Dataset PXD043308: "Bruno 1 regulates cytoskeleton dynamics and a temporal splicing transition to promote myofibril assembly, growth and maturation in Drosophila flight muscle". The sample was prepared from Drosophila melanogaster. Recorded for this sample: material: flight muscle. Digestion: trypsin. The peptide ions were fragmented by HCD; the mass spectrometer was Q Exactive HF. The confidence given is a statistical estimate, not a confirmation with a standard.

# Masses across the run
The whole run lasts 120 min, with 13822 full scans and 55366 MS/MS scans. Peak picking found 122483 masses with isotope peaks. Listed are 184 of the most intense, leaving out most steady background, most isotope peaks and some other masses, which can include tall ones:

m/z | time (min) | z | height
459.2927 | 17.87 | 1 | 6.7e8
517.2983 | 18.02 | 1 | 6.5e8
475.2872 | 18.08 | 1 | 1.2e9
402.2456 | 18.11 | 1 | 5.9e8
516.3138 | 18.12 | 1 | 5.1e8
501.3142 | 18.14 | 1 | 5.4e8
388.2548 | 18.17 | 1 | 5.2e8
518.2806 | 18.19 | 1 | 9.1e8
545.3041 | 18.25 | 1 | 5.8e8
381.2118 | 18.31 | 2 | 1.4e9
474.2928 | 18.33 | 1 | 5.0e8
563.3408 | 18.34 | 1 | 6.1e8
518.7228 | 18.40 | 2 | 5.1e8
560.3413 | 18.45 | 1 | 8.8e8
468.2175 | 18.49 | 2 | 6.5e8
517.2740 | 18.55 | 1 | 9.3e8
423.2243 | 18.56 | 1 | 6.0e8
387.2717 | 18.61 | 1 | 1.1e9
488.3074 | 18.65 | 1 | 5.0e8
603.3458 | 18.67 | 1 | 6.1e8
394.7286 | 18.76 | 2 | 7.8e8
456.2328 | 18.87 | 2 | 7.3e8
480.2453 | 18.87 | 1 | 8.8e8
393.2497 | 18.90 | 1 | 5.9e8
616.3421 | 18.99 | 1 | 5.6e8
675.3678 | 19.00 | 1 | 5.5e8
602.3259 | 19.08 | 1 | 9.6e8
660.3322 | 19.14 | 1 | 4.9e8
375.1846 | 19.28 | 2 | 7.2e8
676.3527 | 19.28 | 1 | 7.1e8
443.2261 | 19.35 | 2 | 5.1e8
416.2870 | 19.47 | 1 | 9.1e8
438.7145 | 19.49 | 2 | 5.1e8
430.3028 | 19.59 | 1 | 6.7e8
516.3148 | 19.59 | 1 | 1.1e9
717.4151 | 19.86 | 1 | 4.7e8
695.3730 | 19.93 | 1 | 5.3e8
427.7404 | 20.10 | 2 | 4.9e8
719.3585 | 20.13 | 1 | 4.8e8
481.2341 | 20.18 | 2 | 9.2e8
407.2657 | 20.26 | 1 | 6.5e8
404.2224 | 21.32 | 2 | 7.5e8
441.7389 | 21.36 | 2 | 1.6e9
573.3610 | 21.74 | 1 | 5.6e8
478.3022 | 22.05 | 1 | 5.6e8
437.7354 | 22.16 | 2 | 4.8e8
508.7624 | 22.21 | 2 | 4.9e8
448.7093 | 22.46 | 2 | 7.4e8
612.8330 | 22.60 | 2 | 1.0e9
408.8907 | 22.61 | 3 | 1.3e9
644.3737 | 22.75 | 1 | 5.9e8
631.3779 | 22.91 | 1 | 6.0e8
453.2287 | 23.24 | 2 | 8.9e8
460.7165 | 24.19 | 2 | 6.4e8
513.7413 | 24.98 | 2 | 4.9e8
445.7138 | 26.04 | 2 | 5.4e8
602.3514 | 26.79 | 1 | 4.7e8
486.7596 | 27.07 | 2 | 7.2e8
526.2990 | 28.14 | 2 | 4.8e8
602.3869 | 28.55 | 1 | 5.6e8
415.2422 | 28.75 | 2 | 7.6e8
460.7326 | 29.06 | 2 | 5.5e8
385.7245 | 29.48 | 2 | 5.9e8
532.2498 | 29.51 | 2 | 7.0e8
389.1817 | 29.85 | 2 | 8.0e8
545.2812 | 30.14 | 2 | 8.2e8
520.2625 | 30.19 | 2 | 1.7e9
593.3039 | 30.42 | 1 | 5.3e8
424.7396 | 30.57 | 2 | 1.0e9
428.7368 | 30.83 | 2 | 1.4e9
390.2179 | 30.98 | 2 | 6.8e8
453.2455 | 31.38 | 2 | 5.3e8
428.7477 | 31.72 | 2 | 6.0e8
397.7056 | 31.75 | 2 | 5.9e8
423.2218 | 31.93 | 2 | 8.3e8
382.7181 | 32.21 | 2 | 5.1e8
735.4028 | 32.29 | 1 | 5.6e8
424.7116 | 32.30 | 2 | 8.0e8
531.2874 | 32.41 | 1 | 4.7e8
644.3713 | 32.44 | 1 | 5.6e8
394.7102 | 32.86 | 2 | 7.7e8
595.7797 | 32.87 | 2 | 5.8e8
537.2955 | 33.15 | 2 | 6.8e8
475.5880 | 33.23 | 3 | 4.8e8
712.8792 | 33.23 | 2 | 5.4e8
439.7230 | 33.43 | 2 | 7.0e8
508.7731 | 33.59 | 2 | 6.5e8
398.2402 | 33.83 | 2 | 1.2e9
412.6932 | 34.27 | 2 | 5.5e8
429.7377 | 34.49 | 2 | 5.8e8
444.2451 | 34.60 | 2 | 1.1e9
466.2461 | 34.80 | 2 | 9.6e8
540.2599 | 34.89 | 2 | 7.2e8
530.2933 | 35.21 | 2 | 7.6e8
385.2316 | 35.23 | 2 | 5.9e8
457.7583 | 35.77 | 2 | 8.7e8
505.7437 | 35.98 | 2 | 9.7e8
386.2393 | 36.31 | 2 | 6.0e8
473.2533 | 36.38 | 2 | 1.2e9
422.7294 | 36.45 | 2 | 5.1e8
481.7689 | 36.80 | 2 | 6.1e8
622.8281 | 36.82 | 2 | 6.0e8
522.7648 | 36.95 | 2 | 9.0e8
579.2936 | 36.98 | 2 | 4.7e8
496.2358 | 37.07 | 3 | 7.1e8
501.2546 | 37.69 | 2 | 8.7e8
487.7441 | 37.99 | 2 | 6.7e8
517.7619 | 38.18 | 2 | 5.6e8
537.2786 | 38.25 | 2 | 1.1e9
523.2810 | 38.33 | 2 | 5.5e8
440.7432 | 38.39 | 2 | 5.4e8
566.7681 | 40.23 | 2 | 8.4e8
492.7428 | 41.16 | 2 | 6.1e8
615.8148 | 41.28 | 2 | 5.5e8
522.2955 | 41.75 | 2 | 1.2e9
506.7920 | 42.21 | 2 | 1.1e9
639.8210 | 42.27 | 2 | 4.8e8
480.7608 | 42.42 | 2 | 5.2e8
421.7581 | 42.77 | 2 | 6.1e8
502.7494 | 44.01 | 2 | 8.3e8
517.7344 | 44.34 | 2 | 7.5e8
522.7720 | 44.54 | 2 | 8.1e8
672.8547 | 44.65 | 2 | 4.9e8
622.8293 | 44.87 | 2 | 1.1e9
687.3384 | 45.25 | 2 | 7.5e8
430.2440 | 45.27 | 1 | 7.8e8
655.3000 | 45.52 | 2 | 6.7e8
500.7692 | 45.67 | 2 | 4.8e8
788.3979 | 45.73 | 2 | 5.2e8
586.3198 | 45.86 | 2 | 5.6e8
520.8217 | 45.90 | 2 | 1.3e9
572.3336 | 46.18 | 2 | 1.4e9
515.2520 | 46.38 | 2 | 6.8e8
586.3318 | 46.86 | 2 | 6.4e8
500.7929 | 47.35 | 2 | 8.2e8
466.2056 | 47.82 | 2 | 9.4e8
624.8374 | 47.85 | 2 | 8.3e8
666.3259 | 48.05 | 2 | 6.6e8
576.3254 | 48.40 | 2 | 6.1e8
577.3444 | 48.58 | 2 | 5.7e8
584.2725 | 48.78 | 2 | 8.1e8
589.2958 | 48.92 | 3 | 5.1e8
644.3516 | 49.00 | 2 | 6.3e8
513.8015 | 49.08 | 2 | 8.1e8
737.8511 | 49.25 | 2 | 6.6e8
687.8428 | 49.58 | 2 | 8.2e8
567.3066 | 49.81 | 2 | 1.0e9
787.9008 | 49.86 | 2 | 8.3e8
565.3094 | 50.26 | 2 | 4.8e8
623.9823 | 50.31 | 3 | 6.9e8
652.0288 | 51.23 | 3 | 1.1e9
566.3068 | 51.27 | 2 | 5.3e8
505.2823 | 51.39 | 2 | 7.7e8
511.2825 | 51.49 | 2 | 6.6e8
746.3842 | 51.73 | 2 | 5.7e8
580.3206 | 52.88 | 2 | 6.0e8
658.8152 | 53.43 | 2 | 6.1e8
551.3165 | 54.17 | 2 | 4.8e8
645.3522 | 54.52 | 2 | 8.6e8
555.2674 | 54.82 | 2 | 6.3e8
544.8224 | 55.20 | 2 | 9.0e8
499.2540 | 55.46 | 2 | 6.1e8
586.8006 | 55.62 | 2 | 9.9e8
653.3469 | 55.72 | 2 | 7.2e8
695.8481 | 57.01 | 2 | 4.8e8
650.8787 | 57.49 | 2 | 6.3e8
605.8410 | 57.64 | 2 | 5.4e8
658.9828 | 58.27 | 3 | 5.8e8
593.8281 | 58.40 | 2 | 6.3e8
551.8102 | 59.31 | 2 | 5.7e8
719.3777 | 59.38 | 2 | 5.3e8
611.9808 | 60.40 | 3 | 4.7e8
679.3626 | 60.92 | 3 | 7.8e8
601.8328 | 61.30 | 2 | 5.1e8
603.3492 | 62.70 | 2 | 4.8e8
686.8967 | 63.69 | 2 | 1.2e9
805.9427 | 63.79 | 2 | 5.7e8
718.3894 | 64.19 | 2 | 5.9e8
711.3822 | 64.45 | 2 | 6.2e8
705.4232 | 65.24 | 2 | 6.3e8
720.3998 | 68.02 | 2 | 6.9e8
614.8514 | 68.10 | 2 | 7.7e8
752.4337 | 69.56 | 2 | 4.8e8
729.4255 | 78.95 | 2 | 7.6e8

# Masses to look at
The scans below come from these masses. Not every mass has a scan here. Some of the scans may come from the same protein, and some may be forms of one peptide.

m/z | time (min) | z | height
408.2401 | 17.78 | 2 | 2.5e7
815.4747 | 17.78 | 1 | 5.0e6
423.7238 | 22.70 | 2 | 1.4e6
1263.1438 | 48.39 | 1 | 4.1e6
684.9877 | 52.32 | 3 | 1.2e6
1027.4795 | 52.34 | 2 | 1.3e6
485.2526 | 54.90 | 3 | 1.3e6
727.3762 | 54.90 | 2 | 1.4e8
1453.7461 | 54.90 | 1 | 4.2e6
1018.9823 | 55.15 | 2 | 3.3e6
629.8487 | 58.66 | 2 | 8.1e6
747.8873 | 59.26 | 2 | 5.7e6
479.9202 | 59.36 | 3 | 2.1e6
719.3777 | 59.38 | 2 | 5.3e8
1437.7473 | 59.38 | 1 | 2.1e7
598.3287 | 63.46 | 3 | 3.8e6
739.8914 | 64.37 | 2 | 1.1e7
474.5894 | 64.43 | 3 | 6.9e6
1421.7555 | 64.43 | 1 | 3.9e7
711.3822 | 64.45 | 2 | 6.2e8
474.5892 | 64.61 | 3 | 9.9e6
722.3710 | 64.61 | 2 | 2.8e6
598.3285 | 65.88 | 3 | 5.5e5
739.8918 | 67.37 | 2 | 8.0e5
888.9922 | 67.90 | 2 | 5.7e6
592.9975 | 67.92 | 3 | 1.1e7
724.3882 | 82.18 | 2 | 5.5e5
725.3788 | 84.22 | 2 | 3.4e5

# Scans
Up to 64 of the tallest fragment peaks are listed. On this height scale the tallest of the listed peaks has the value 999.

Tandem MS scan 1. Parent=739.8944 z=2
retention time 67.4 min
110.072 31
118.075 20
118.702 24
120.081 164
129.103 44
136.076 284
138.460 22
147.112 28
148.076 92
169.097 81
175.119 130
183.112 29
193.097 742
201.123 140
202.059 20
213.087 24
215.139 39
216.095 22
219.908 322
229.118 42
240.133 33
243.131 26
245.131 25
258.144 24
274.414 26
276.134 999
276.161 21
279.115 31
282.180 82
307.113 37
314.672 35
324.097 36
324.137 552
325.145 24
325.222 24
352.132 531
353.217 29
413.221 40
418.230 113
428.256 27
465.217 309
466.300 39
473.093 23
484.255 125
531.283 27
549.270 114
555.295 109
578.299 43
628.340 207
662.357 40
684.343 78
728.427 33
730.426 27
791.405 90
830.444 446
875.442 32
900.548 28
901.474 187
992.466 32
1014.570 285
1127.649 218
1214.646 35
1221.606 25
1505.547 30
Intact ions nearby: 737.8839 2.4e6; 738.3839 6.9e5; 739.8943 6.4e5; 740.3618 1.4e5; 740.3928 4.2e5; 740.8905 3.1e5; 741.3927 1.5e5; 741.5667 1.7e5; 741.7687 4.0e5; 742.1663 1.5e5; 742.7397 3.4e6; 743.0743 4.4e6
Possible identities: {"(+57.02)-YMILAPAIMAAEK": "70%"}
Peak annotations: 129.103 y1-18, 136.076 imm(Y), 147.112 y1, 169.097 internal AP, 193.097 a1, 240.133 internal APA, 245.131 internal MI, 258.144 y2-18, 282.180 internal LAP, 324.137 a2, 352.132 b2, 353.217 internal LAPA, 413.221 internal PAIM, 418.230 y4, 465.217 b3, 484.255 internal PAIMA, 549.270 y5, 555.295 internal PAIMAA, 578.299 b4, 662.357 y6, 830.444 y8, 901.474 y9, 1014.570 y10, 1127.649 y11

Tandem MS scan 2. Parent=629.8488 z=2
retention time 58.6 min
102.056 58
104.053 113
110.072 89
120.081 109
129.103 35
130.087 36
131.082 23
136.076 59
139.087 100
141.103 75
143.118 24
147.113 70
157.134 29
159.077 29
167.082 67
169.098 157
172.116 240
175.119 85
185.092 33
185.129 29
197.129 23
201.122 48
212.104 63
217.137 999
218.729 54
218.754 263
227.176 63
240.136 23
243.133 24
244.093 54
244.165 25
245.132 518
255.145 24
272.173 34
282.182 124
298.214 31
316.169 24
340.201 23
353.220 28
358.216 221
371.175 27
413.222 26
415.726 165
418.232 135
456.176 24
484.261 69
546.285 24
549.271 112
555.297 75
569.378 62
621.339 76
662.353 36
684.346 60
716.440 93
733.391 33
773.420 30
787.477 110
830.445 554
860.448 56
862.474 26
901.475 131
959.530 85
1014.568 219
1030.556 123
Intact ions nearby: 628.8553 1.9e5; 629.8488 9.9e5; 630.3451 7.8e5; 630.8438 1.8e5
Possible identities: {"MILAPAIMAAEK": "99%"}
Peak annotations: 102.056 imm(E), 104.053 imm(M), 129.103 y1-18, 130.087 y1-17, 141.103 internal AP-28, 147.113 y1, 157.134 internal LA-28, 169.098 internal AP, 185.129 internal LA, 217.137 a2, 227.176 internal IL, 240.136 internal APA, 245.132 b2, 282.182 internal LAP, 298.214 internal ILA, 316.169 internal AIM, 353.220 internal LAPA, 358.216 b3, 413.222 internal PAIM, 415.726 y8^2+, 418.232 y4, 484.261 internal PAIMA, 549.271 y5, 555.297 internal PAIMAA, 621.339 precursor-17^2+, 662.353 y6, 733.391 y7, 830.445 y8, 901.475 y9, 1014.568 y10

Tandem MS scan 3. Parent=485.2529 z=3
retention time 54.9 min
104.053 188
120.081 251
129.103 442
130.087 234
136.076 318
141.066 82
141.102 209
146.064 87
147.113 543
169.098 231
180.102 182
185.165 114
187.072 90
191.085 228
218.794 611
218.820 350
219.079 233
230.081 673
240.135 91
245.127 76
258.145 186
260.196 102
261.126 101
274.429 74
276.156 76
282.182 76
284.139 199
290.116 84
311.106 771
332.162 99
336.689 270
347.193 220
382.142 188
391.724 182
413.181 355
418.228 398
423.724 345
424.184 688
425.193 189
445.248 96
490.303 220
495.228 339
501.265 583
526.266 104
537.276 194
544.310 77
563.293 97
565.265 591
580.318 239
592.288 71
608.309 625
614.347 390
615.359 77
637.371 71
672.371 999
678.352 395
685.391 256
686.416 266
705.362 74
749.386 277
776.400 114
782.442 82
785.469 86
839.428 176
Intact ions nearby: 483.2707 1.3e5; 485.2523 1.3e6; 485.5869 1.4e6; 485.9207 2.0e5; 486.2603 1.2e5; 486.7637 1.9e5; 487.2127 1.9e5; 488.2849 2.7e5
Possible identities: {"YM(+15.99)ILAPAIM(+15.99)AAEK": "99%"}
Peak annotations: 104.053 imm(M), 129.103 y1-18, 130.087 y1-17, 136.076 imm(Y), 147.113 y1, 240.135 internal APA, 258.145 y2-18, 276.156 y2, 282.182 internal LAP, 290.116 internal M(+15.99)AA, 311.106 b2, 332.162 internal AIM(+15.99), 347.193 y3, 391.724 y8-64^2+, 418.228 y4, 423.724 y8^2+, 424.184 b3, 445.248 internal M(+15.99)ILA, 501.265 y5-64, 537.276 b4, 544.310 b5-64, 565.265 y5, 580.318 a5, 608.309 b5, 614.347 y6-64, 678.352 y6, 685.391 y7-64, 705.362 b6, 749.386 y7, 776.400 b7, 782.442 y8-64

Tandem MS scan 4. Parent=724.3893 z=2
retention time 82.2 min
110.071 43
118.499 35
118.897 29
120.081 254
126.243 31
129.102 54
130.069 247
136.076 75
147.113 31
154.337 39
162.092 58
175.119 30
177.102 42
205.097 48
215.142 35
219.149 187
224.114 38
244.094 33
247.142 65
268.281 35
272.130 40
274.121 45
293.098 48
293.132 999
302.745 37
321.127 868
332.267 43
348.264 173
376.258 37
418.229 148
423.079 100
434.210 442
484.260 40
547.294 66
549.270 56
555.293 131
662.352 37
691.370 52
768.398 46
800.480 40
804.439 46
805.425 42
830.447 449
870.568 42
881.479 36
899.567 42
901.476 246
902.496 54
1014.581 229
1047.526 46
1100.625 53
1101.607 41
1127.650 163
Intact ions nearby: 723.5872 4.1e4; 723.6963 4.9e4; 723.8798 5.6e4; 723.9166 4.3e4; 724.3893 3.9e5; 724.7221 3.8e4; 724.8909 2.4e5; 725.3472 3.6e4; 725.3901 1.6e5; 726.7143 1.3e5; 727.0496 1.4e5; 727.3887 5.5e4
Against scan 2, this peptide measures about 189.08 Da heavier. Recurring here: scan 2's y1, y4, y5, y6, y8 and y9. Shifted by that mass: that scan's b2 to 434.210 (b3 here), b3 to 547.294 (b4 here).
Possible identities: {"(+26.02)-YMILAPAIMAAEK": "85%"}
Peak annotations: 129.102 y1-18, 136.076 imm(Y), 147.113 y1, 162.092 a1, 274.121 internal MAA, 293.132 a2, 321.127 b2, 418.229 y4, 434.210 b3, 484.260 internal PAIMA, 547.294 b4, 549.270 y5, 555.293 internal PAIMAA, 662.352 y6, 830.447 y8, 901.476 y9, 1127.650 y11

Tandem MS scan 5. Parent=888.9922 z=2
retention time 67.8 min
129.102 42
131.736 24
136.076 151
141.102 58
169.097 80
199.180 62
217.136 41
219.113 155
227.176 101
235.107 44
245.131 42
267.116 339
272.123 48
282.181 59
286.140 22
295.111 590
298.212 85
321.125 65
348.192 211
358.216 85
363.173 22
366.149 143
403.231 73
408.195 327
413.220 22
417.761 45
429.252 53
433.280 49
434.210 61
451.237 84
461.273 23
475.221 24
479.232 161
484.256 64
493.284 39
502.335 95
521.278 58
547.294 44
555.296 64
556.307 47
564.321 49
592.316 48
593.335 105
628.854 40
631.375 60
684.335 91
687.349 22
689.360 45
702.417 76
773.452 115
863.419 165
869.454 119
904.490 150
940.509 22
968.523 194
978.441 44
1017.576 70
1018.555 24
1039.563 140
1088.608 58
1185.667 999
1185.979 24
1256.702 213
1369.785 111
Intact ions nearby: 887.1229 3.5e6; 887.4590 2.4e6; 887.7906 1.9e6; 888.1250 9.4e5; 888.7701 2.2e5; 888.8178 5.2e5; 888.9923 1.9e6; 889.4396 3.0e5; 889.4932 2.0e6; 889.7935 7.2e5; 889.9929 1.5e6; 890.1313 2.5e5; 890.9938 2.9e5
Possible identities: {"YMILAPAIMAAEK(+57.02)VAK": "70%"}
Peak annotations: 129.102 y1-18, 136.076 imm(Y), 141.102 internal AP-28, 169.097 internal AP, 199.180 internal IL-28, 217.136 internal MI-28, 227.176 internal IL, 245.131 internal MI, 267.116 a2, 272.123 internal AAE, 282.181 internal LAP, 295.111 b2, 298.212 internal ILA, 358.216 internal MIL, 408.195 b3, 413.220 internal PAIM, 429.252 internal MILA, 484.256 internal PAIMA, 493.284 a4, 502.335 y4, 521.278 b4, 555.296 internal PAIMAA, 564.321 a5, 592.316 b5, 593.335 y11^2+, 628.854 y12^2+, 631.375 y5, 702.417 y6, 773.452 y7, 904.490 y8, 1017.576 y9, 1088.608 y10, 1185.667 y11, 1256.702 y12, 1369.785 y13

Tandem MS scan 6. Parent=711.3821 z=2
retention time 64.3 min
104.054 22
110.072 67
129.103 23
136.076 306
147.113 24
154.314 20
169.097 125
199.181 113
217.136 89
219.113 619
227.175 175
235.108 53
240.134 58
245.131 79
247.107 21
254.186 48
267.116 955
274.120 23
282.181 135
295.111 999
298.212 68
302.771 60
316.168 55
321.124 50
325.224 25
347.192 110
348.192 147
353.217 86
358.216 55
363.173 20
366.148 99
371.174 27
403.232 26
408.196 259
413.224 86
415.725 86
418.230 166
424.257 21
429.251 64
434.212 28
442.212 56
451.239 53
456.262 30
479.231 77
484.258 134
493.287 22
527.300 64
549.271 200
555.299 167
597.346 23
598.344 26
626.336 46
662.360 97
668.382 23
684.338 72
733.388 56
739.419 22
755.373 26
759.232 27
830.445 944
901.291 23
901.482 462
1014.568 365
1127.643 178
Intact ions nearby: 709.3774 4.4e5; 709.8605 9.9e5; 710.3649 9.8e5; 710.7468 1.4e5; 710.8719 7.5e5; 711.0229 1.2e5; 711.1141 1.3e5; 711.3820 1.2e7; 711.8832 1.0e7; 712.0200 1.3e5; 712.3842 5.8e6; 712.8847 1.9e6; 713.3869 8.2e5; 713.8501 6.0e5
Relative to scan 4, the neutral mass is about 26.01 Da lighter. Shared peaks include scan 4's y1, y4, y5, y6, y8, y9 and y11. Shifted by that mass: scan 4's b2 to 295.111, b3 to 408.196.
Possible identities: {"YMILAPAIMAAEK": "99%"}
Peak annotations: 104.054 imm(M), 129.103 y1-18, 136.076 imm(Y), 147.113 y1, 169.097 internal AP, 199.181 internal IL-28, 217.136 internal MI-28, 227.175 internal IL, 240.134 internal APA, 245.131 internal MI, 267.116 a2, 274.120 internal MAA, 282.181 internal LAP, 295.111 b2, 298.212 internal ILA, 316.168 internal AIM, 347.192 y3, 353.217 internal LAPA, 358.216 internal MIL, 408.196 b3, 413.224 internal PAIM, 415.725 y8^2+, 418.230 y4, 429.251 internal MILA, 451.239 y9^2+, 484.258 internal PAIMA, 549.271 y5, 555.299 internal PAIMAA, 662.360 y6, 733.388 y7, 830.445 y8, 901.482 y9, 1014.568 y10, 1127.643 y11

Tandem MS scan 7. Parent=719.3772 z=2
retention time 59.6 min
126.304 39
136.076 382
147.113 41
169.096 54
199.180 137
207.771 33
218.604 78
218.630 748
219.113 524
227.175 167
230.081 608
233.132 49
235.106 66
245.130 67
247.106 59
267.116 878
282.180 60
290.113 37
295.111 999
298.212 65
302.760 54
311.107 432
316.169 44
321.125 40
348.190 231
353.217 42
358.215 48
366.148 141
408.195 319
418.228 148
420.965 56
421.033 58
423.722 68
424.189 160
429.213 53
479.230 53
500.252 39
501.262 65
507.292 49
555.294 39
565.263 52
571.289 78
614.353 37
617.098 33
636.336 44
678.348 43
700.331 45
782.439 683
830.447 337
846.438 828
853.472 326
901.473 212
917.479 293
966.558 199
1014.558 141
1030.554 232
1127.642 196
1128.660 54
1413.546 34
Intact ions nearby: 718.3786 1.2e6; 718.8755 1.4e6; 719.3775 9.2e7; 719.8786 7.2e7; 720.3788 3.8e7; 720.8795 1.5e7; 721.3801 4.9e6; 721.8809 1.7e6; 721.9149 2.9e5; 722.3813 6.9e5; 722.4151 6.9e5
Compared with scan 3, this peptide measures about 16.00 Da lighter. Shared peaks include that scan's y1, y4, y5, y6 and y8^2+. Moved by the same mass: scan 3's b2 to 295.111, b3 to 408.195.
Possible identities: {"YMILAPAIM(+15.99)AAEK": "99%"}
Peak annotations: 136.076 imm(Y), 147.113 y1, 267.116 a2, 282.180 internal LAP, 295.111 b2, 298.212 internal ILA, 353.217 internal LAPA, 358.215 internal MIL, 408.195 b3, 418.228 y4, 423.722 y8^2+, 429.213 internal PAIM(+15.99), 500.252 internal PAIM(+15.99)A, 501.262 y5-64, 565.263 y5, 571.289 internal PAIM(+15.99)AA, 614.353 y6-64, 678.348 y6, 782.439 y8-64, 846.438 y8, 853.472 y9-64, 917.479 y9, 966.558 y10-64, 1030.554 y10

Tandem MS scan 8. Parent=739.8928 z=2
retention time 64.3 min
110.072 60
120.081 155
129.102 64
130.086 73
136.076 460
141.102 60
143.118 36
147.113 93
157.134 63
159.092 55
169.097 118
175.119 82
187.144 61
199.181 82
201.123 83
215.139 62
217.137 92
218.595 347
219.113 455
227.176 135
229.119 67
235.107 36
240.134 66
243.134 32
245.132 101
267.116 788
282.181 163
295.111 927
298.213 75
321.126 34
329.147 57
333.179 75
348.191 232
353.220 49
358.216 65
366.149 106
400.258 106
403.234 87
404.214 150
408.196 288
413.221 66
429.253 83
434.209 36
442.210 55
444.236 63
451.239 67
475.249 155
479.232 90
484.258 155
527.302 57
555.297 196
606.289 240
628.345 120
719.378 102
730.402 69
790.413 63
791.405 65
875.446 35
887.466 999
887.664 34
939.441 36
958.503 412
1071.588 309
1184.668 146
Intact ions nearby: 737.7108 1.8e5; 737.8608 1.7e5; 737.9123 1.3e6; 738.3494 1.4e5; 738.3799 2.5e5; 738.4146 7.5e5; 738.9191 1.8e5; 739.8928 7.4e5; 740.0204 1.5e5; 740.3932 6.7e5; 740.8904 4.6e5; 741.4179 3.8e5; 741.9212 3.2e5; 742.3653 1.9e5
Against scan 6, this peptide measures about 57.02 Da heavier. Shared peaks include that scan's b2, b3 and y1. Shifted by that mass: that scan's y3 to 404.214, y4 to 475.249, y5 to 606.289, y6 to 719.378, y7 to 790.413.
Possible identities: {"YMILAPAIMAAE(+57.02)K": "90%"}
Peak annotations: 129.102 y1-18, 130.086 y1-17, 136.076 imm(Y), 141.102 internal AP-28, 147.113 y1, 169.097 internal AP, 199.181 internal IL-28, 217.137 internal MI-28, 227.176 internal IL, 240.134 internal APA, 245.132 internal MI, 267.116 a2, 282.181 internal LAP, 295.111 b2, 298.213 internal ILA, 329.147 internal AAE(+57.02), 333.179 y2, 353.220 internal LAPA, 358.216 internal MIL, 404.214 y3, 408.196 b3, 413.221 internal PAIM, 429.253 internal MILA, 444.236 y8^2+, 475.249 y4, 484.258 internal PAIMA, 555.297 internal PAIMAA, 606.289 y5, 719.378 y6, 790.413 y7, 887.466 y8, 958.503 y9, 1071.588 y10, 1184.668 y11

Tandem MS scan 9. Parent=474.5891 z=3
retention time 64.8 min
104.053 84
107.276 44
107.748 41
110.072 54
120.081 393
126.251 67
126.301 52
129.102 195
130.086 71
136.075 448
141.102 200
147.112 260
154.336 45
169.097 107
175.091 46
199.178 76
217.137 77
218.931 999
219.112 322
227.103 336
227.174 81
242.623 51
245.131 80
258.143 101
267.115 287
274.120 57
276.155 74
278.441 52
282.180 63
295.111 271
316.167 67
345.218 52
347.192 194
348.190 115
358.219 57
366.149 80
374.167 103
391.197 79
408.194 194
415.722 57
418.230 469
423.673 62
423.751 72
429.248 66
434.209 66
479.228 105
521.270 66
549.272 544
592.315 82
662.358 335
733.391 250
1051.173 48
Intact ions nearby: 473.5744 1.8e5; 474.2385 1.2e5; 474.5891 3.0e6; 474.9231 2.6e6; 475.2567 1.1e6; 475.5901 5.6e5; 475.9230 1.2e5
Same neutral mass as scan 6, in a different charge state and at about the same time. Recurring here: that scan's b3, y1, y3, y4, y5, y6, y7 and y8^2+.
Possible identities: {"YMILAPAIMAAEK": "99%"}
Peak annotations: 104.053 imm(M), 129.102 y1-18, 130.086 y1-17, 136.075 imm(Y), 141.102 internal AP-28, 147.112 y1, 169.097 internal AP, 217.137 internal MI-28, 227.174 internal IL, 245.131 internal MI, 258.143 y2-18, 267.115 a2, 274.120 internal MAA, 276.155 y2, 282.180 internal LAP, 295.111 b2, 316.167 internal AIM, 347.192 y3, 408.194 b3, 415.722 y8^2+, 418.230 y4, 549.272 y5, 592.315 b5, 662.358 y6, 733.391 y7

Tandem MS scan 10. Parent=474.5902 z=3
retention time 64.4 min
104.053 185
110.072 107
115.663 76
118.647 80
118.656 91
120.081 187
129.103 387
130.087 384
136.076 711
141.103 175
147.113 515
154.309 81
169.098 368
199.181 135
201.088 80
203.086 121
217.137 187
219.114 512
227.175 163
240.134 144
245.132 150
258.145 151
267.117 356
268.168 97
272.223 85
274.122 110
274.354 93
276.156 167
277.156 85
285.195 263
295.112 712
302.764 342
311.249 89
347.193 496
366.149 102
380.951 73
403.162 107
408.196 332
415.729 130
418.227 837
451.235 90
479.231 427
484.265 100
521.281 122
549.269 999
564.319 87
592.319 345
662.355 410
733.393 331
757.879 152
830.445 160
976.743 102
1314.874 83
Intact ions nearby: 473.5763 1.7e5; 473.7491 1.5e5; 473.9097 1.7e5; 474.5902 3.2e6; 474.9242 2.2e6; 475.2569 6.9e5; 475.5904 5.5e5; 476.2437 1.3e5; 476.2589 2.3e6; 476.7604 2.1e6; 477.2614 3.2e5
The same neutral mass as scan 6, in a different charge state and at about the same time. Recurring here: that scan's y1, y3, y4, y5, y6, y7, y8 and y8^2+.
Possible identities: {"YMILAPAIMAAEK": "99%"}
Peak annotations: 104.053 imm(M), 129.103 y1-18, 130.087 y1-17, 136.076 imm(Y), 141.103 internal AP-28, 147.113 y1, 169.098 internal AP, 199.181 internal IL-28, 201.088 internal AE, 203.086 internal MA, 217.137 internal MI-28, 227.175 internal IL, 240.134 internal APA, 245.132 internal MI, 258.145 y2-18, 267.117 a2, 274.122 internal MAA, 276.156 y2, 295.112 b2, 347.193 y3, 403.162 internal MAAE, 408.196 b3, 415.729 y8^2+, 418.227 y4, 521.281 b4, 549.269 y5, 564.319 a5, 592.319 b5, 662.355 y6, 733.393 y7, 830.445 y8

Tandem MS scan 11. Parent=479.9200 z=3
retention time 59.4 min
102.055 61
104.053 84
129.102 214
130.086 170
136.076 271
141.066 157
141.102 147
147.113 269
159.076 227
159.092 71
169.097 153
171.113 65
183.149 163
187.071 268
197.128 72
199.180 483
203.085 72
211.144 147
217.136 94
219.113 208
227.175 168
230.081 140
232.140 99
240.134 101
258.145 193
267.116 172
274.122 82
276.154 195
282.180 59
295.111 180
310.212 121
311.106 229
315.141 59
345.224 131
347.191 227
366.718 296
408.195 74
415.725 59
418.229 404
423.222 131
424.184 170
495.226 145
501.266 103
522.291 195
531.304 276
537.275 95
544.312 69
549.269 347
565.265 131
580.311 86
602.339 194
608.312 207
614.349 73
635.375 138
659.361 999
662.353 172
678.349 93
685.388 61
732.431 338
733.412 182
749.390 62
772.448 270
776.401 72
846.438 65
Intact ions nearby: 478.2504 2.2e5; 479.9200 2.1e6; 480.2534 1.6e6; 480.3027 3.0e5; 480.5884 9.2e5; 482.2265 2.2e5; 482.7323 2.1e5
Relative to scan 3, the neutral mass is about 16.00 Da lighter. Shared peaks include scan 3's b2, b4, b5, b7, y1, y2, y3 and y4. Shifted by that mass, divided by the ion's charge: scan 3's y5 to 549.269, y6 to 662.353, y8^2+ to 415.725.
Possible identities: {"YM(+15.99)ILAPAIMAAEK": "90%", "YMILAPAIM(+15.99)AAEK": "5%"}
Too few site-determining ions to place the modification firmly.
Peak annotations under the best match: 102.055 imm(E), 104.053 imm(M), 129.102 y1-18, 130.086 y1-17, 136.076 imm(Y), 147.113 y1, 240.134 internal APA, 258.145 y2-18, 274.122 internal MAA, 276.154 y2, 282.180 internal LAP, 311.106 b2, 347.191 y3, 415.725 y8^2+, 418.229 y4, 537.275 b4, 544.312 b5-64, 549.269 y5, 608.312 b5, 662.353 y6, 776.401 b7

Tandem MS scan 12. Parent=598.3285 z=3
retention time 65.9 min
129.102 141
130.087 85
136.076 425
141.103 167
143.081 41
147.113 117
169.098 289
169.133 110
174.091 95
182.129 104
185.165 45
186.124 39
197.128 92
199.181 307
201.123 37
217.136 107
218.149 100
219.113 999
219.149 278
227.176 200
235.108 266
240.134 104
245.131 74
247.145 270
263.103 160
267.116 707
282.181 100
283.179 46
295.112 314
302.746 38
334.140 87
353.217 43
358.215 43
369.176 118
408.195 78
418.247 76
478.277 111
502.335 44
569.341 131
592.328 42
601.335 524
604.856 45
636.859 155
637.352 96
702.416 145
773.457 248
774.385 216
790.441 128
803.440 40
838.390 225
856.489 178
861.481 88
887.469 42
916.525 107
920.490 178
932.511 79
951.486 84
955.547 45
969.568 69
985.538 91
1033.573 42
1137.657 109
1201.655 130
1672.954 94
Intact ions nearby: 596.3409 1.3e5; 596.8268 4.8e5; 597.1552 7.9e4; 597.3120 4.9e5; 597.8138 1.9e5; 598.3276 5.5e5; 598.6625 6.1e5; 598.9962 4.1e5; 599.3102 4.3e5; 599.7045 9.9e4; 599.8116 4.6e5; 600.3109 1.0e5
Compared with scan 7, the neutral mass is about 355.22 Da heavier. The peaks in common include scan 7's b2, b3 and y1. Shifted by that mass, divided by the ion's charge: that scan's y4 to 773.457 (y7 here), y5 to 920.490 (y8 here), y6 to 1033.573 (y9 here), y8 to 1201.655 (y11 here), y8^2+ to 601.335 (y11^2+ here).
Possible identities: {"YMILAPAIM(+15.99)AAEK(+57.02)VAK": "75%"}
Peak annotations: 129.102 y1-18, 130.087 y1-17, 136.076 imm(Y), 147.113 y1, 201.123 y2-17, 218.149 y2, 240.134 internal APA, 267.116 a2, 282.181 internal LAP, 295.112 b2, 353.217 internal LAPA, 358.215 internal MIL, 408.195 b3, 502.335 y4, 601.335 y11^2+, 604.856 y12-64^2+, 636.859 y12^2+, 702.416 y6, 773.457 y7, 856.489 y8-64, 920.490 y8, 969.568 y9-64, 1033.573 y9, 1137.657 y11-64, 1201.655 y11

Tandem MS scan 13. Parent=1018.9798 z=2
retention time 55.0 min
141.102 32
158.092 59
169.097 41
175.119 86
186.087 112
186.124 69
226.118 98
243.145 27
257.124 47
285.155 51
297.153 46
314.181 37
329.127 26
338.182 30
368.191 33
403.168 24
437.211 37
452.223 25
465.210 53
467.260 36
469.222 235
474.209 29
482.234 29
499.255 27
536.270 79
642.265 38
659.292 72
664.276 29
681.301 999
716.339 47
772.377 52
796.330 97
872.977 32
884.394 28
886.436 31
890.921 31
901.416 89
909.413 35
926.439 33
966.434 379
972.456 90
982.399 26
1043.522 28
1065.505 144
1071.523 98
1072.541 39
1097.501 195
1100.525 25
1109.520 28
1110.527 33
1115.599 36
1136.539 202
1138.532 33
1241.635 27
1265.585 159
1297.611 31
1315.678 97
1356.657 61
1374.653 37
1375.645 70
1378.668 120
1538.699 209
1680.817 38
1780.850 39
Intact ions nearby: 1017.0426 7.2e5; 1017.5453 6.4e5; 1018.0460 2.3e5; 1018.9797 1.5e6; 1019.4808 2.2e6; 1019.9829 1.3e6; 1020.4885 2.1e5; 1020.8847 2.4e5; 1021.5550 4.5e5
Possible identities: {"NAAGK(+57.02)C(+57.02)LEAVGLDPDMYR": "75%"}
Peak annotations: 158.092 a2, 175.119 y1, 186.087 b2, 243.145 internal GK(+57.02), 257.124 b3, 314.181 internal AGK(+57.02), 338.182 y2, 469.222 y3, 474.209 internal AGK(+57.02)C(+57.02), 482.234 b5-17, 536.270 b10^2+, 642.265 b6-17, 659.292 b6, 664.276 y5-17, 681.301 y5, 772.377 b7, 796.330 y6, 884.394 b8-17, 890.921 y15^2+, 901.416 b8, 909.413 y7, 926.439 y16^2+, 966.434 y8, 972.456 b9, 1065.505 y9, 1071.523 b10, 1110.527 b11-18, 1136.539 y10, 1241.635 b12, 1265.585 y11, 1356.657 b13, 1378.668 y12, 1538.699 y13, 1780.850 y15

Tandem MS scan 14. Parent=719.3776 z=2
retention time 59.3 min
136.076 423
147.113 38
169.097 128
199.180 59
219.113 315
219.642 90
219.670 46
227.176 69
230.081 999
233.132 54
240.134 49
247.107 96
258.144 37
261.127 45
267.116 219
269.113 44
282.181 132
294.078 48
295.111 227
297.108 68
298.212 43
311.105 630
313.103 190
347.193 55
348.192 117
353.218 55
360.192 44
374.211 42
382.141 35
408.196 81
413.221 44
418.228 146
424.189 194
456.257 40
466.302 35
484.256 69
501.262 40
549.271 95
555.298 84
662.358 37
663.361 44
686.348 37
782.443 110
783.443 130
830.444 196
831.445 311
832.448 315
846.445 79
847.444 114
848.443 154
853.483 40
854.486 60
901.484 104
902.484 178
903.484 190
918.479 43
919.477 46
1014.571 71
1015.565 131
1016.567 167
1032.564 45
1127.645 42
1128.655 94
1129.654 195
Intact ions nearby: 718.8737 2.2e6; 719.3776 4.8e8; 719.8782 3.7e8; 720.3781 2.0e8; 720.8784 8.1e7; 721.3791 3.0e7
Same neutral mass as scan 11, at another charge and at about the same time. Recurring here: that scan's b2, y1, y3, y4, y5 and y6.
Possible identities: {"YM(+15.99)ILAPAIMAAEK": "99%"}
Peak annotations: 136.076 imm(Y), 147.113 y1, 240.134 internal APA, 247.107 b2-64, 258.144 y2-18, 282.181 internal LAP, 298.212 internal ILA, 311.105 b2, 347.193 y3, 353.218 internal LAPA, 360.192 b3-64, 374.211 internal M(+15.99)IL, 413.221 internal PAIM, 418.228 y4, 424.189 b3, 484.256 internal PAIMA, 549.271 y5, 555.298 internal PAIMAA, 662.358 y6, 830.444 y8, 901.484 y9, 1014.571 y10, 1127.645 y11

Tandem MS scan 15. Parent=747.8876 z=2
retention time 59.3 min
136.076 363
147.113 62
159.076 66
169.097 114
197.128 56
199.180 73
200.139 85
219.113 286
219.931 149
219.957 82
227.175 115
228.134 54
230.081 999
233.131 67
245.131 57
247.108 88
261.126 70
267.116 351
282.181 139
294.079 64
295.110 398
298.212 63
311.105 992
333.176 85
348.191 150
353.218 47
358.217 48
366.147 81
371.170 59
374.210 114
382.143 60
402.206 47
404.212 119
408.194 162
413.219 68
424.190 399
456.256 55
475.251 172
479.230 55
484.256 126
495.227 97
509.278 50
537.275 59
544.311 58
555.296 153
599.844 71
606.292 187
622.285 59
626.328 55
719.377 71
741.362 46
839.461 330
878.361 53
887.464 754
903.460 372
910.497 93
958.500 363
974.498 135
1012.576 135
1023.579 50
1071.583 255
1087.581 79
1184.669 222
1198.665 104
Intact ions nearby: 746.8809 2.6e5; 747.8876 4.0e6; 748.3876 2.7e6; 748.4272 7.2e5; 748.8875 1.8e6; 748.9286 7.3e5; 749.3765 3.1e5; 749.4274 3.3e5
Against scan 3, the neutral mass is about 41.02 Da heavier. The peaks in common include that scan's b2, b3, b4 and y1. Shifted by that mass: that scan's y5 to 606.292, y6 to 719.377.
Possible identities: {"YM(+15.99)ILAPAIMAAE(+57.02)K": "85%"}
Peak annotations: 136.076 imm(Y), 147.113 y1, 247.108 b2-64, 282.181 internal LAP, 298.212 internal ILA, 311.105 b2, 333.176 y2, 353.218 internal LAPA, 374.210 internal M(+15.99)IL, 404.212 y3, 413.219 internal PAIM, 424.190 b3, 475.251 y4, 484.256 internal PAIMA, 509.278 a4, 537.275 b4, 544.311 b5-64, 555.296 internal PAIMAA, 606.292 y5, 719.377 y6, 887.464 y8, 958.500 y9, 1071.583 y10, 1184.669 y11

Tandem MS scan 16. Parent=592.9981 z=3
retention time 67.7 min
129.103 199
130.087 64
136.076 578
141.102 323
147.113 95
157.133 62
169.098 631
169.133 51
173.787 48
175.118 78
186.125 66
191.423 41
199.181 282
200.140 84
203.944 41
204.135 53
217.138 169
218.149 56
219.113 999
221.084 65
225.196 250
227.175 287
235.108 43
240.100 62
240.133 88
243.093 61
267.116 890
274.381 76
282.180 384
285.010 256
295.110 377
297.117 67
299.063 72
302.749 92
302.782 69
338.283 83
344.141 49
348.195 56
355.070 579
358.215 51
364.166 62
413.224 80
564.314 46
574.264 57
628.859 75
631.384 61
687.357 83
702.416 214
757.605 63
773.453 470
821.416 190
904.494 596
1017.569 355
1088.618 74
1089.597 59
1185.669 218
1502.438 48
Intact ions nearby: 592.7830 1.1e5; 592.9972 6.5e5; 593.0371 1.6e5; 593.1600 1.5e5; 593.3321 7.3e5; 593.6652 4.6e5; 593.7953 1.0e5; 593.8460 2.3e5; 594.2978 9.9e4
Relative to scan 8, the neutral mass is about 298.20 Da heavier. The peaks in common include that scan's b2 and y1. Shifted by that mass: scan 8's y2 to 631.384 (y5 here), y3 to 702.416 (y6 here), y4 to 773.453 (y7 here), y5 to 904.494 (y8 here), y6 to 1017.569 (y9 here).
Possible identities: {"YMILAPAIMAAEK(+57.02)VAK": "65%", "YMILAPAIMAAE(+57.02)KVAK": "10%"}
Too few site-determining ions to place the modification firmly.
Peak annotations under the best match: 129.103 y1-18, 130.087 y1-17, 136.076 imm(Y), 147.113 y1, 200.140 y2-18, 218.149 y2, 240.133 internal APA, 267.116 a2, 282.180 internal LAP, 295.110 b2, 358.215 internal MIL, 413.224 internal PAIM, 628.859 y12^2+, 631.384 y5, 702.416 y6, 773.453 y7, 904.494 y8, 1017.569 y9, 1088.618 y10, 1185.669 y11

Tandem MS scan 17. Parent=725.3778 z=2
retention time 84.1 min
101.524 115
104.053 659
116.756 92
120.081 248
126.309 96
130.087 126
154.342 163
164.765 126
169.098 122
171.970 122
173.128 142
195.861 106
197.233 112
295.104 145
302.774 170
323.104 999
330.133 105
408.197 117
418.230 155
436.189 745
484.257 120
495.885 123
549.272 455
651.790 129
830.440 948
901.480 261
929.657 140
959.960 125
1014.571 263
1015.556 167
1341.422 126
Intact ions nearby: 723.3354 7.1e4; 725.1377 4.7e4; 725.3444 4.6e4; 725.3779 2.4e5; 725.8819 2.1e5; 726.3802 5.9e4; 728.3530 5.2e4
Compared with scan 6, the neutral mass is about 27.99 Da heavier. Shared peaks include scan 6's y4, y8 and y10. Shifted by that mass: scan 6's b2 to 323.104, b3 to 436.189.
Possible identities: {"(+27.99)-YMILAPAIMAAEK": "85%"}
Peak annotations: 104.053 imm(M), 130.087 y1-17, 169.098 internal AP, 323.104 b2, 408.197 a3, 418.230 y4, 436.189 b3, 484.257 internal PAIMA, 549.272 b4, 830.440 y8, 901.480 b8, 1014.571 y10

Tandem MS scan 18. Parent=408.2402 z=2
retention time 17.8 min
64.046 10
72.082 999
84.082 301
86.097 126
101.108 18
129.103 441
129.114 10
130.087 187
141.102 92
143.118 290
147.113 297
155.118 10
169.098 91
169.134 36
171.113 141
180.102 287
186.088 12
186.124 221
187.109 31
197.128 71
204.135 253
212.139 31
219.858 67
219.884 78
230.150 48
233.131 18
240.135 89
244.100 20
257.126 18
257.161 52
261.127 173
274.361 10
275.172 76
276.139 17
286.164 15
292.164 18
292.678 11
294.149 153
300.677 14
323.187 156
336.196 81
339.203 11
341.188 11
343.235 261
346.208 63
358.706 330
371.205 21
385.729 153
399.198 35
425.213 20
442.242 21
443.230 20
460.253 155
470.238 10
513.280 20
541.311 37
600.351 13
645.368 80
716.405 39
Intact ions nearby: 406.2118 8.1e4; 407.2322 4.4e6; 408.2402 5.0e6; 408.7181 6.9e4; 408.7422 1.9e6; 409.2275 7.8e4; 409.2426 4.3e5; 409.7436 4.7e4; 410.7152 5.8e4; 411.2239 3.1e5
Possible identities: {"VAK(+57.02)NAAGK": "90%"}
Peak annotations: 72.082 imm(V), 84.082 imm(K-17), 101.108 imm(K), 129.103 y1-18, 130.087 y1-17, 143.118 a2, 147.113 y1, 171.113 b2, 186.088 internal NA, 186.124 y2-18, 187.109 y2-17, 204.135 y2, 257.126 internal NAA, 257.161 y3-18, 275.172 y3, 323.187 y6^2+, 339.203 b3-17, 346.208 y4, 358.706 y7^2+, 371.205 internal AK(+57.02)N, 442.242 internal AK(+57.02)NA, 443.230 y5-17, 460.253 y5, 541.311 b5, 645.368 y6, 716.405 y7

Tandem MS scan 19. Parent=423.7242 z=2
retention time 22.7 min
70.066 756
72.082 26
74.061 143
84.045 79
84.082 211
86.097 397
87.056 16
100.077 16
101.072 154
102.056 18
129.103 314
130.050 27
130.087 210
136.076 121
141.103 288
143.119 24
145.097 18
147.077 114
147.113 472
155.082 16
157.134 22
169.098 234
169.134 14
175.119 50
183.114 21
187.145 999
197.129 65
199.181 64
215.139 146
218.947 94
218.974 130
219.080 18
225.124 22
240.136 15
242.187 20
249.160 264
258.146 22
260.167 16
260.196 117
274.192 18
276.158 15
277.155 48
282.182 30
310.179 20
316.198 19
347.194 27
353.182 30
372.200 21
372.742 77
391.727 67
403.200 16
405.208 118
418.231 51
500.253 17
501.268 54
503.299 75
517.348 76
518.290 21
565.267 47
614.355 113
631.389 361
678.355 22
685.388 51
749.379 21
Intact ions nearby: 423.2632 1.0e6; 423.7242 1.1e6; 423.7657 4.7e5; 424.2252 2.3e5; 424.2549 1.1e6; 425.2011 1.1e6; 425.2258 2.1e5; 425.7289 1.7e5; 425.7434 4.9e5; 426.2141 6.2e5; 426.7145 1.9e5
Compared with scan 11, this peptide measures about 591.30 Da lighter. The peaks in common include scan 11's y1, y2, y3 and y4.
Possible identities: {"PAIM(+15.99)AAEK": "99%"}
Peak annotations: 70.066 imm(P), 84.045 imm(E-18), 84.082 imm(K-17), 86.097 imm(L/I), 102.056 imm(E), 129.103 y1-18, 130.087 y1-17, 141.103 a2, 147.113 y1, 169.098 b2, 258.146 y2-18, 276.158 y2, 282.182 b3, 347.194 y3, 391.727 precursor-64^2+, 403.200 internal AIM(+15.99)A, 418.231 y4, 500.253 b5, 501.268 y5-64, 565.267 y5, 614.355 y6-64, 678.355 y6, 685.388 y7-64

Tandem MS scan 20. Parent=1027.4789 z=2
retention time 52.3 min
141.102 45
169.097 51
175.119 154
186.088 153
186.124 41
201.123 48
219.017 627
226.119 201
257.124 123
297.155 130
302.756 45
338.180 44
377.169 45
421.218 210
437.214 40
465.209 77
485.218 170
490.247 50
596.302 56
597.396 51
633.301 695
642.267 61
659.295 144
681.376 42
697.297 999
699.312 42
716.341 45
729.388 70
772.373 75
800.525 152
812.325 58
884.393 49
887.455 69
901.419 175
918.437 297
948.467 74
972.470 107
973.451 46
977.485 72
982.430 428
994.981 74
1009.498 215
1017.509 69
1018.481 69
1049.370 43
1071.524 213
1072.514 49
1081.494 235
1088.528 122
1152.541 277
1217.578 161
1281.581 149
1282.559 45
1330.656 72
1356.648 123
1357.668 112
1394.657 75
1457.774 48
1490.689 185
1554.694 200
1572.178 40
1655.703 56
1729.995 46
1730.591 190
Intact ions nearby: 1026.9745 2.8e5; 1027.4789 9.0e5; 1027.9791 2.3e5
Possible identities: {"NAAGK(+58.01)C(+57.02)LEAVGLDPDM(+15.99)YR": "40%"}
Peak annotations: 175.119 y1, 186.088 b2, 257.124 b3, 338.180 y2, 421.218 y3-64, 485.218 y3, 633.301 y5-64, 642.267 b6-18, 697.297 y5, 812.325 y6, 884.393 b8-18, 918.437 y8-64, 973.451 b9, 982.430 y8, 1018.481 precursor-18^2+, 1072.514 b10, 1081.494 y9, 1152.541 y10, 1217.578 y11-64, 1281.581 y11, 1330.656 y12-64, 1394.657 y12, 1490.689 y13-64, 1554.694 y13

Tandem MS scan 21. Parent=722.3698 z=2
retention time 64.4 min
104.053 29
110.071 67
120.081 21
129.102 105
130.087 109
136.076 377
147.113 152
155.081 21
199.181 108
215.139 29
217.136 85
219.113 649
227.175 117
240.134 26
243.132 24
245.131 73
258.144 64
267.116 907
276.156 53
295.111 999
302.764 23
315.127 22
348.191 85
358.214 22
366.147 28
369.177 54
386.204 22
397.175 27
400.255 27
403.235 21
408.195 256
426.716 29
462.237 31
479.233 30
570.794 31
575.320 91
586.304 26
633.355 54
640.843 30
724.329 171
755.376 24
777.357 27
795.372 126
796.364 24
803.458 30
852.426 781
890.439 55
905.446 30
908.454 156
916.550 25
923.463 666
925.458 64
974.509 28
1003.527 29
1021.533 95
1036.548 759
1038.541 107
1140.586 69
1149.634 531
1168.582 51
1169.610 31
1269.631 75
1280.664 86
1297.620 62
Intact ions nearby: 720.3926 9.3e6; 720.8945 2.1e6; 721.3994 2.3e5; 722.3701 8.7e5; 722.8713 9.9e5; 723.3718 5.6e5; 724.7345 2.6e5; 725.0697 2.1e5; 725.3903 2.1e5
Possible identities: none found

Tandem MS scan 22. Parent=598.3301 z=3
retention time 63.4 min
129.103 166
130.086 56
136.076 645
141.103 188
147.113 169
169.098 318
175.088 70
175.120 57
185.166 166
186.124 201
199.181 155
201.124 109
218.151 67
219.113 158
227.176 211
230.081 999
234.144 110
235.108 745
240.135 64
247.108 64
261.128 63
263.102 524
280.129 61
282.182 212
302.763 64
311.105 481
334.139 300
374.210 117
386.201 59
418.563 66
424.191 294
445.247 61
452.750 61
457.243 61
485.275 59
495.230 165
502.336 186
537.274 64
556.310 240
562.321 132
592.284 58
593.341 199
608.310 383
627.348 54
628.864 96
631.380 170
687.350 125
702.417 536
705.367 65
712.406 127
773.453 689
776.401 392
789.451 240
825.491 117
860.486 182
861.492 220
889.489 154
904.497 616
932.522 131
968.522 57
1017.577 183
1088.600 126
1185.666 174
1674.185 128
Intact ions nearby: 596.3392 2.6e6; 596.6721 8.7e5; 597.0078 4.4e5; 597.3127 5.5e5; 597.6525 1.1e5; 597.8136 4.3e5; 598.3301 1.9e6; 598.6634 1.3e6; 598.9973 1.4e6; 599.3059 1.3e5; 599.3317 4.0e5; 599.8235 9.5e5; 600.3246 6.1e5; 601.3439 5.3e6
Relative to scan 15, this peptide measures about 298.21 Da heavier. The peaks in common include scan 15's b2, b3, b4 and y1. Shifted by that mass: scan 15's y2 to 631.380 (y5 here), y3 to 702.417 (y6 here), y4 to 773.453 (y7 here), y5 to 904.497 (y8 here), y6 to 1017.577 (y9 here).
Possible identities: {"YM(+15.99)ILAPAIMAAEK(+57.02)VAK": "75%"}
Peak annotations: 129.103 y1-18, 130.086 y1-17, 136.076 imm(Y), 141.103 internal AP-28, 147.113 y1, 169.098 internal AP, 199.181 internal IL-28, 201.124 y2-17, 218.151 y2, 227.176 internal IL, 240.135 internal APA, 247.108 b2-64, 261.128 internal M(+15.99)I, 282.182 internal LAP, 311.105 b2, 374.210 internal M(+15.99)IL, 386.201 internal AEK(+57.02), 424.191 b3, 445.247 internal M(+15.99)ILA, 452.750 y8^2+, 457.243 internal AAEK(+57.02), 485.275 internal AEK(+57.02)V, 502.336 y4, 537.274 b4, 593.341 y11^2+, 608.310 b5, 628.864 y12^2+, 631.380 y5, 687.350 b6-18, 702.417 y6, 705.367 b6, 712.406 b7-64, 773.453 y7, 776.401 b7, 825.491 b8-64, 861.492 a8, 889.489 b8, 904.497 y8, 1017.577 y9, 1185.666 y11

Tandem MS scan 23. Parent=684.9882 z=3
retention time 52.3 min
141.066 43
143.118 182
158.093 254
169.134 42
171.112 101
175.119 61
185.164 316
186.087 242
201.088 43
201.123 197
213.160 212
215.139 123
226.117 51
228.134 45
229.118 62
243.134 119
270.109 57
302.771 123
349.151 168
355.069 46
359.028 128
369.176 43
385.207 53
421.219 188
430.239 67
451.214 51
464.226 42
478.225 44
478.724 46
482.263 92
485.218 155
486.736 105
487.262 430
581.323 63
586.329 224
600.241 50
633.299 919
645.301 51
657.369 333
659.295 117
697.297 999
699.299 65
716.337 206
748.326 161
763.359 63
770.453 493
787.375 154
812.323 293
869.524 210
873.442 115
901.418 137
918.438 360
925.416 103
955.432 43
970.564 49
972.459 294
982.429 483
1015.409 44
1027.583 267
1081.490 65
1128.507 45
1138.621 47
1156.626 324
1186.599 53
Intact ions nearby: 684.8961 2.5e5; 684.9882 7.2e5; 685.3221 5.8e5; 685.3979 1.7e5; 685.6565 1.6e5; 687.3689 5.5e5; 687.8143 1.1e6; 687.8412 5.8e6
Possible identities: {"NAAGK(+57.02)C(+57.02)LEAVGLDPDM(+15.99)YR": "70%"}
Peak annotations: 158.093 a2, 175.119 y1, 186.087 b2, 228.134 internal AVG, 349.151 y5^2+, 385.207 internal VGLD, 421.219 y3-64, 451.214 b8^2+, 478.225 b9-17^2+, 478.724 b9-17^2+ iso1, 485.218 y3, 486.736 b9^2+, 600.241 y4, 633.299 y5-64, 659.295 b6, 697.297 y5, 748.326 y6-64, 812.323 y6, 901.418 b8, 925.416 y7, 955.432 b9-17, 972.459 b9, 982.429 y8, 1081.490 y9

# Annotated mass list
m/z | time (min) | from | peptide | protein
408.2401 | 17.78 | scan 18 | VAK(+57.02)NAAGK | Mhc
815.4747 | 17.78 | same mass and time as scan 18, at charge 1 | VAK(+57.02)NAAGK | Mhc
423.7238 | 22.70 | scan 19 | PAIM(+15.99)AAEK | Mhc
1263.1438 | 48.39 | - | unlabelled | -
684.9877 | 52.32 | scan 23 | NAAGK(+57.02)C(+57.02)LEAVGLDPDM(+15.99)YR (uncertain) | Mhc, if the peptide is right
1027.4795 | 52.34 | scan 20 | NAAGK(+58.01)C(+57.02)LEAVGLDPDM(+15.99)YR (only a guess) | Mhc, if the peptide is right
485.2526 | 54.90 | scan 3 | YM(+15.99)ILAPAIM(+15.99)AAEK | Mhc
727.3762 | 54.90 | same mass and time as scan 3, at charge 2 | YM(+15.99)ILAPAIM(+15.99)AAEK | Mhc
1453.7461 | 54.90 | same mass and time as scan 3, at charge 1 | YM(+15.99)ILAPAIM(+15.99)AAEK | Mhc
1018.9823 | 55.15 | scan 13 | NAAGK(+57.02)C(+57.02)LEAVGLDPDMYR (uncertain) | Mhc, if the peptide is right
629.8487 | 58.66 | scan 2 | MILAPAIMAAEK | Mhc
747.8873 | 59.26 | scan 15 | YM(+15.99)ILAPAIMAAE(+57.02)K | Mhc
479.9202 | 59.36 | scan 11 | YM(+15.99)ILAPAIMAAEK (site uncertain) | Mhc
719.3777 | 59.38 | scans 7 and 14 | YM(+15.99)ILAPAIMAAEK | Mhc
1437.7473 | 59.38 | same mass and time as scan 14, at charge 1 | YM(+15.99)ILAPAIMAAEK | Mhc
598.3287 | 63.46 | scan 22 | YM(+15.99)ILAPAIMAAEK(+57.02)VAK (uncertain) | Mhc, if the peptide is right
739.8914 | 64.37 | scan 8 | YMILAPAIMAAE(+57.02)K | Mhc
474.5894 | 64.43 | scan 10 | YMILAPAIMAAEK | Mhc
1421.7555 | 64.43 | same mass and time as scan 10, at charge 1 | YMILAPAIMAAEK | Mhc
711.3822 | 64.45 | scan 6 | YMILAPAIMAAEK | Mhc
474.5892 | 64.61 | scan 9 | YMILAPAIMAAEK | Mhc
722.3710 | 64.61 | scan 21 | unlabelled | -
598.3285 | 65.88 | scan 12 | YMILAPAIM(+15.99)AAEK(+57.02)VAK (uncertain) | Mhc, if the peptide is right
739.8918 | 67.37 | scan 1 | (+57.02)-YMILAPAIMAAEK (uncertain) | Mhc, if the peptide is right
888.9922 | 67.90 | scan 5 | YMILAPAIMAAEK(+57.02)VAK (uncertain) | Mhc, if the peptide is right
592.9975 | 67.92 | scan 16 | YMILAPAIMAAEK(+57.02)VAK (uncertain) | Mhc, if the peptide is right
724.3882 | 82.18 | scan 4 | (+26.02)-YMILAPAIMAAEK | Mhc
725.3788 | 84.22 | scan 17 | (+27.99)-YMILAPAIMAAEK | Mhc

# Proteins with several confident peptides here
- Scans 2, 3, 4, 6, 7, 8, 9, 10, 11, 14, 15, 17, 18 and 19: 4 peptides of Isoform 11e of Myosin heavy chain, muscle (Mhc, P05661-13). These scans cover residues 723-743 of its 1962 residues. Scans 1, 5, 12, 13, 16, 20, 22 and 23 may belong here too.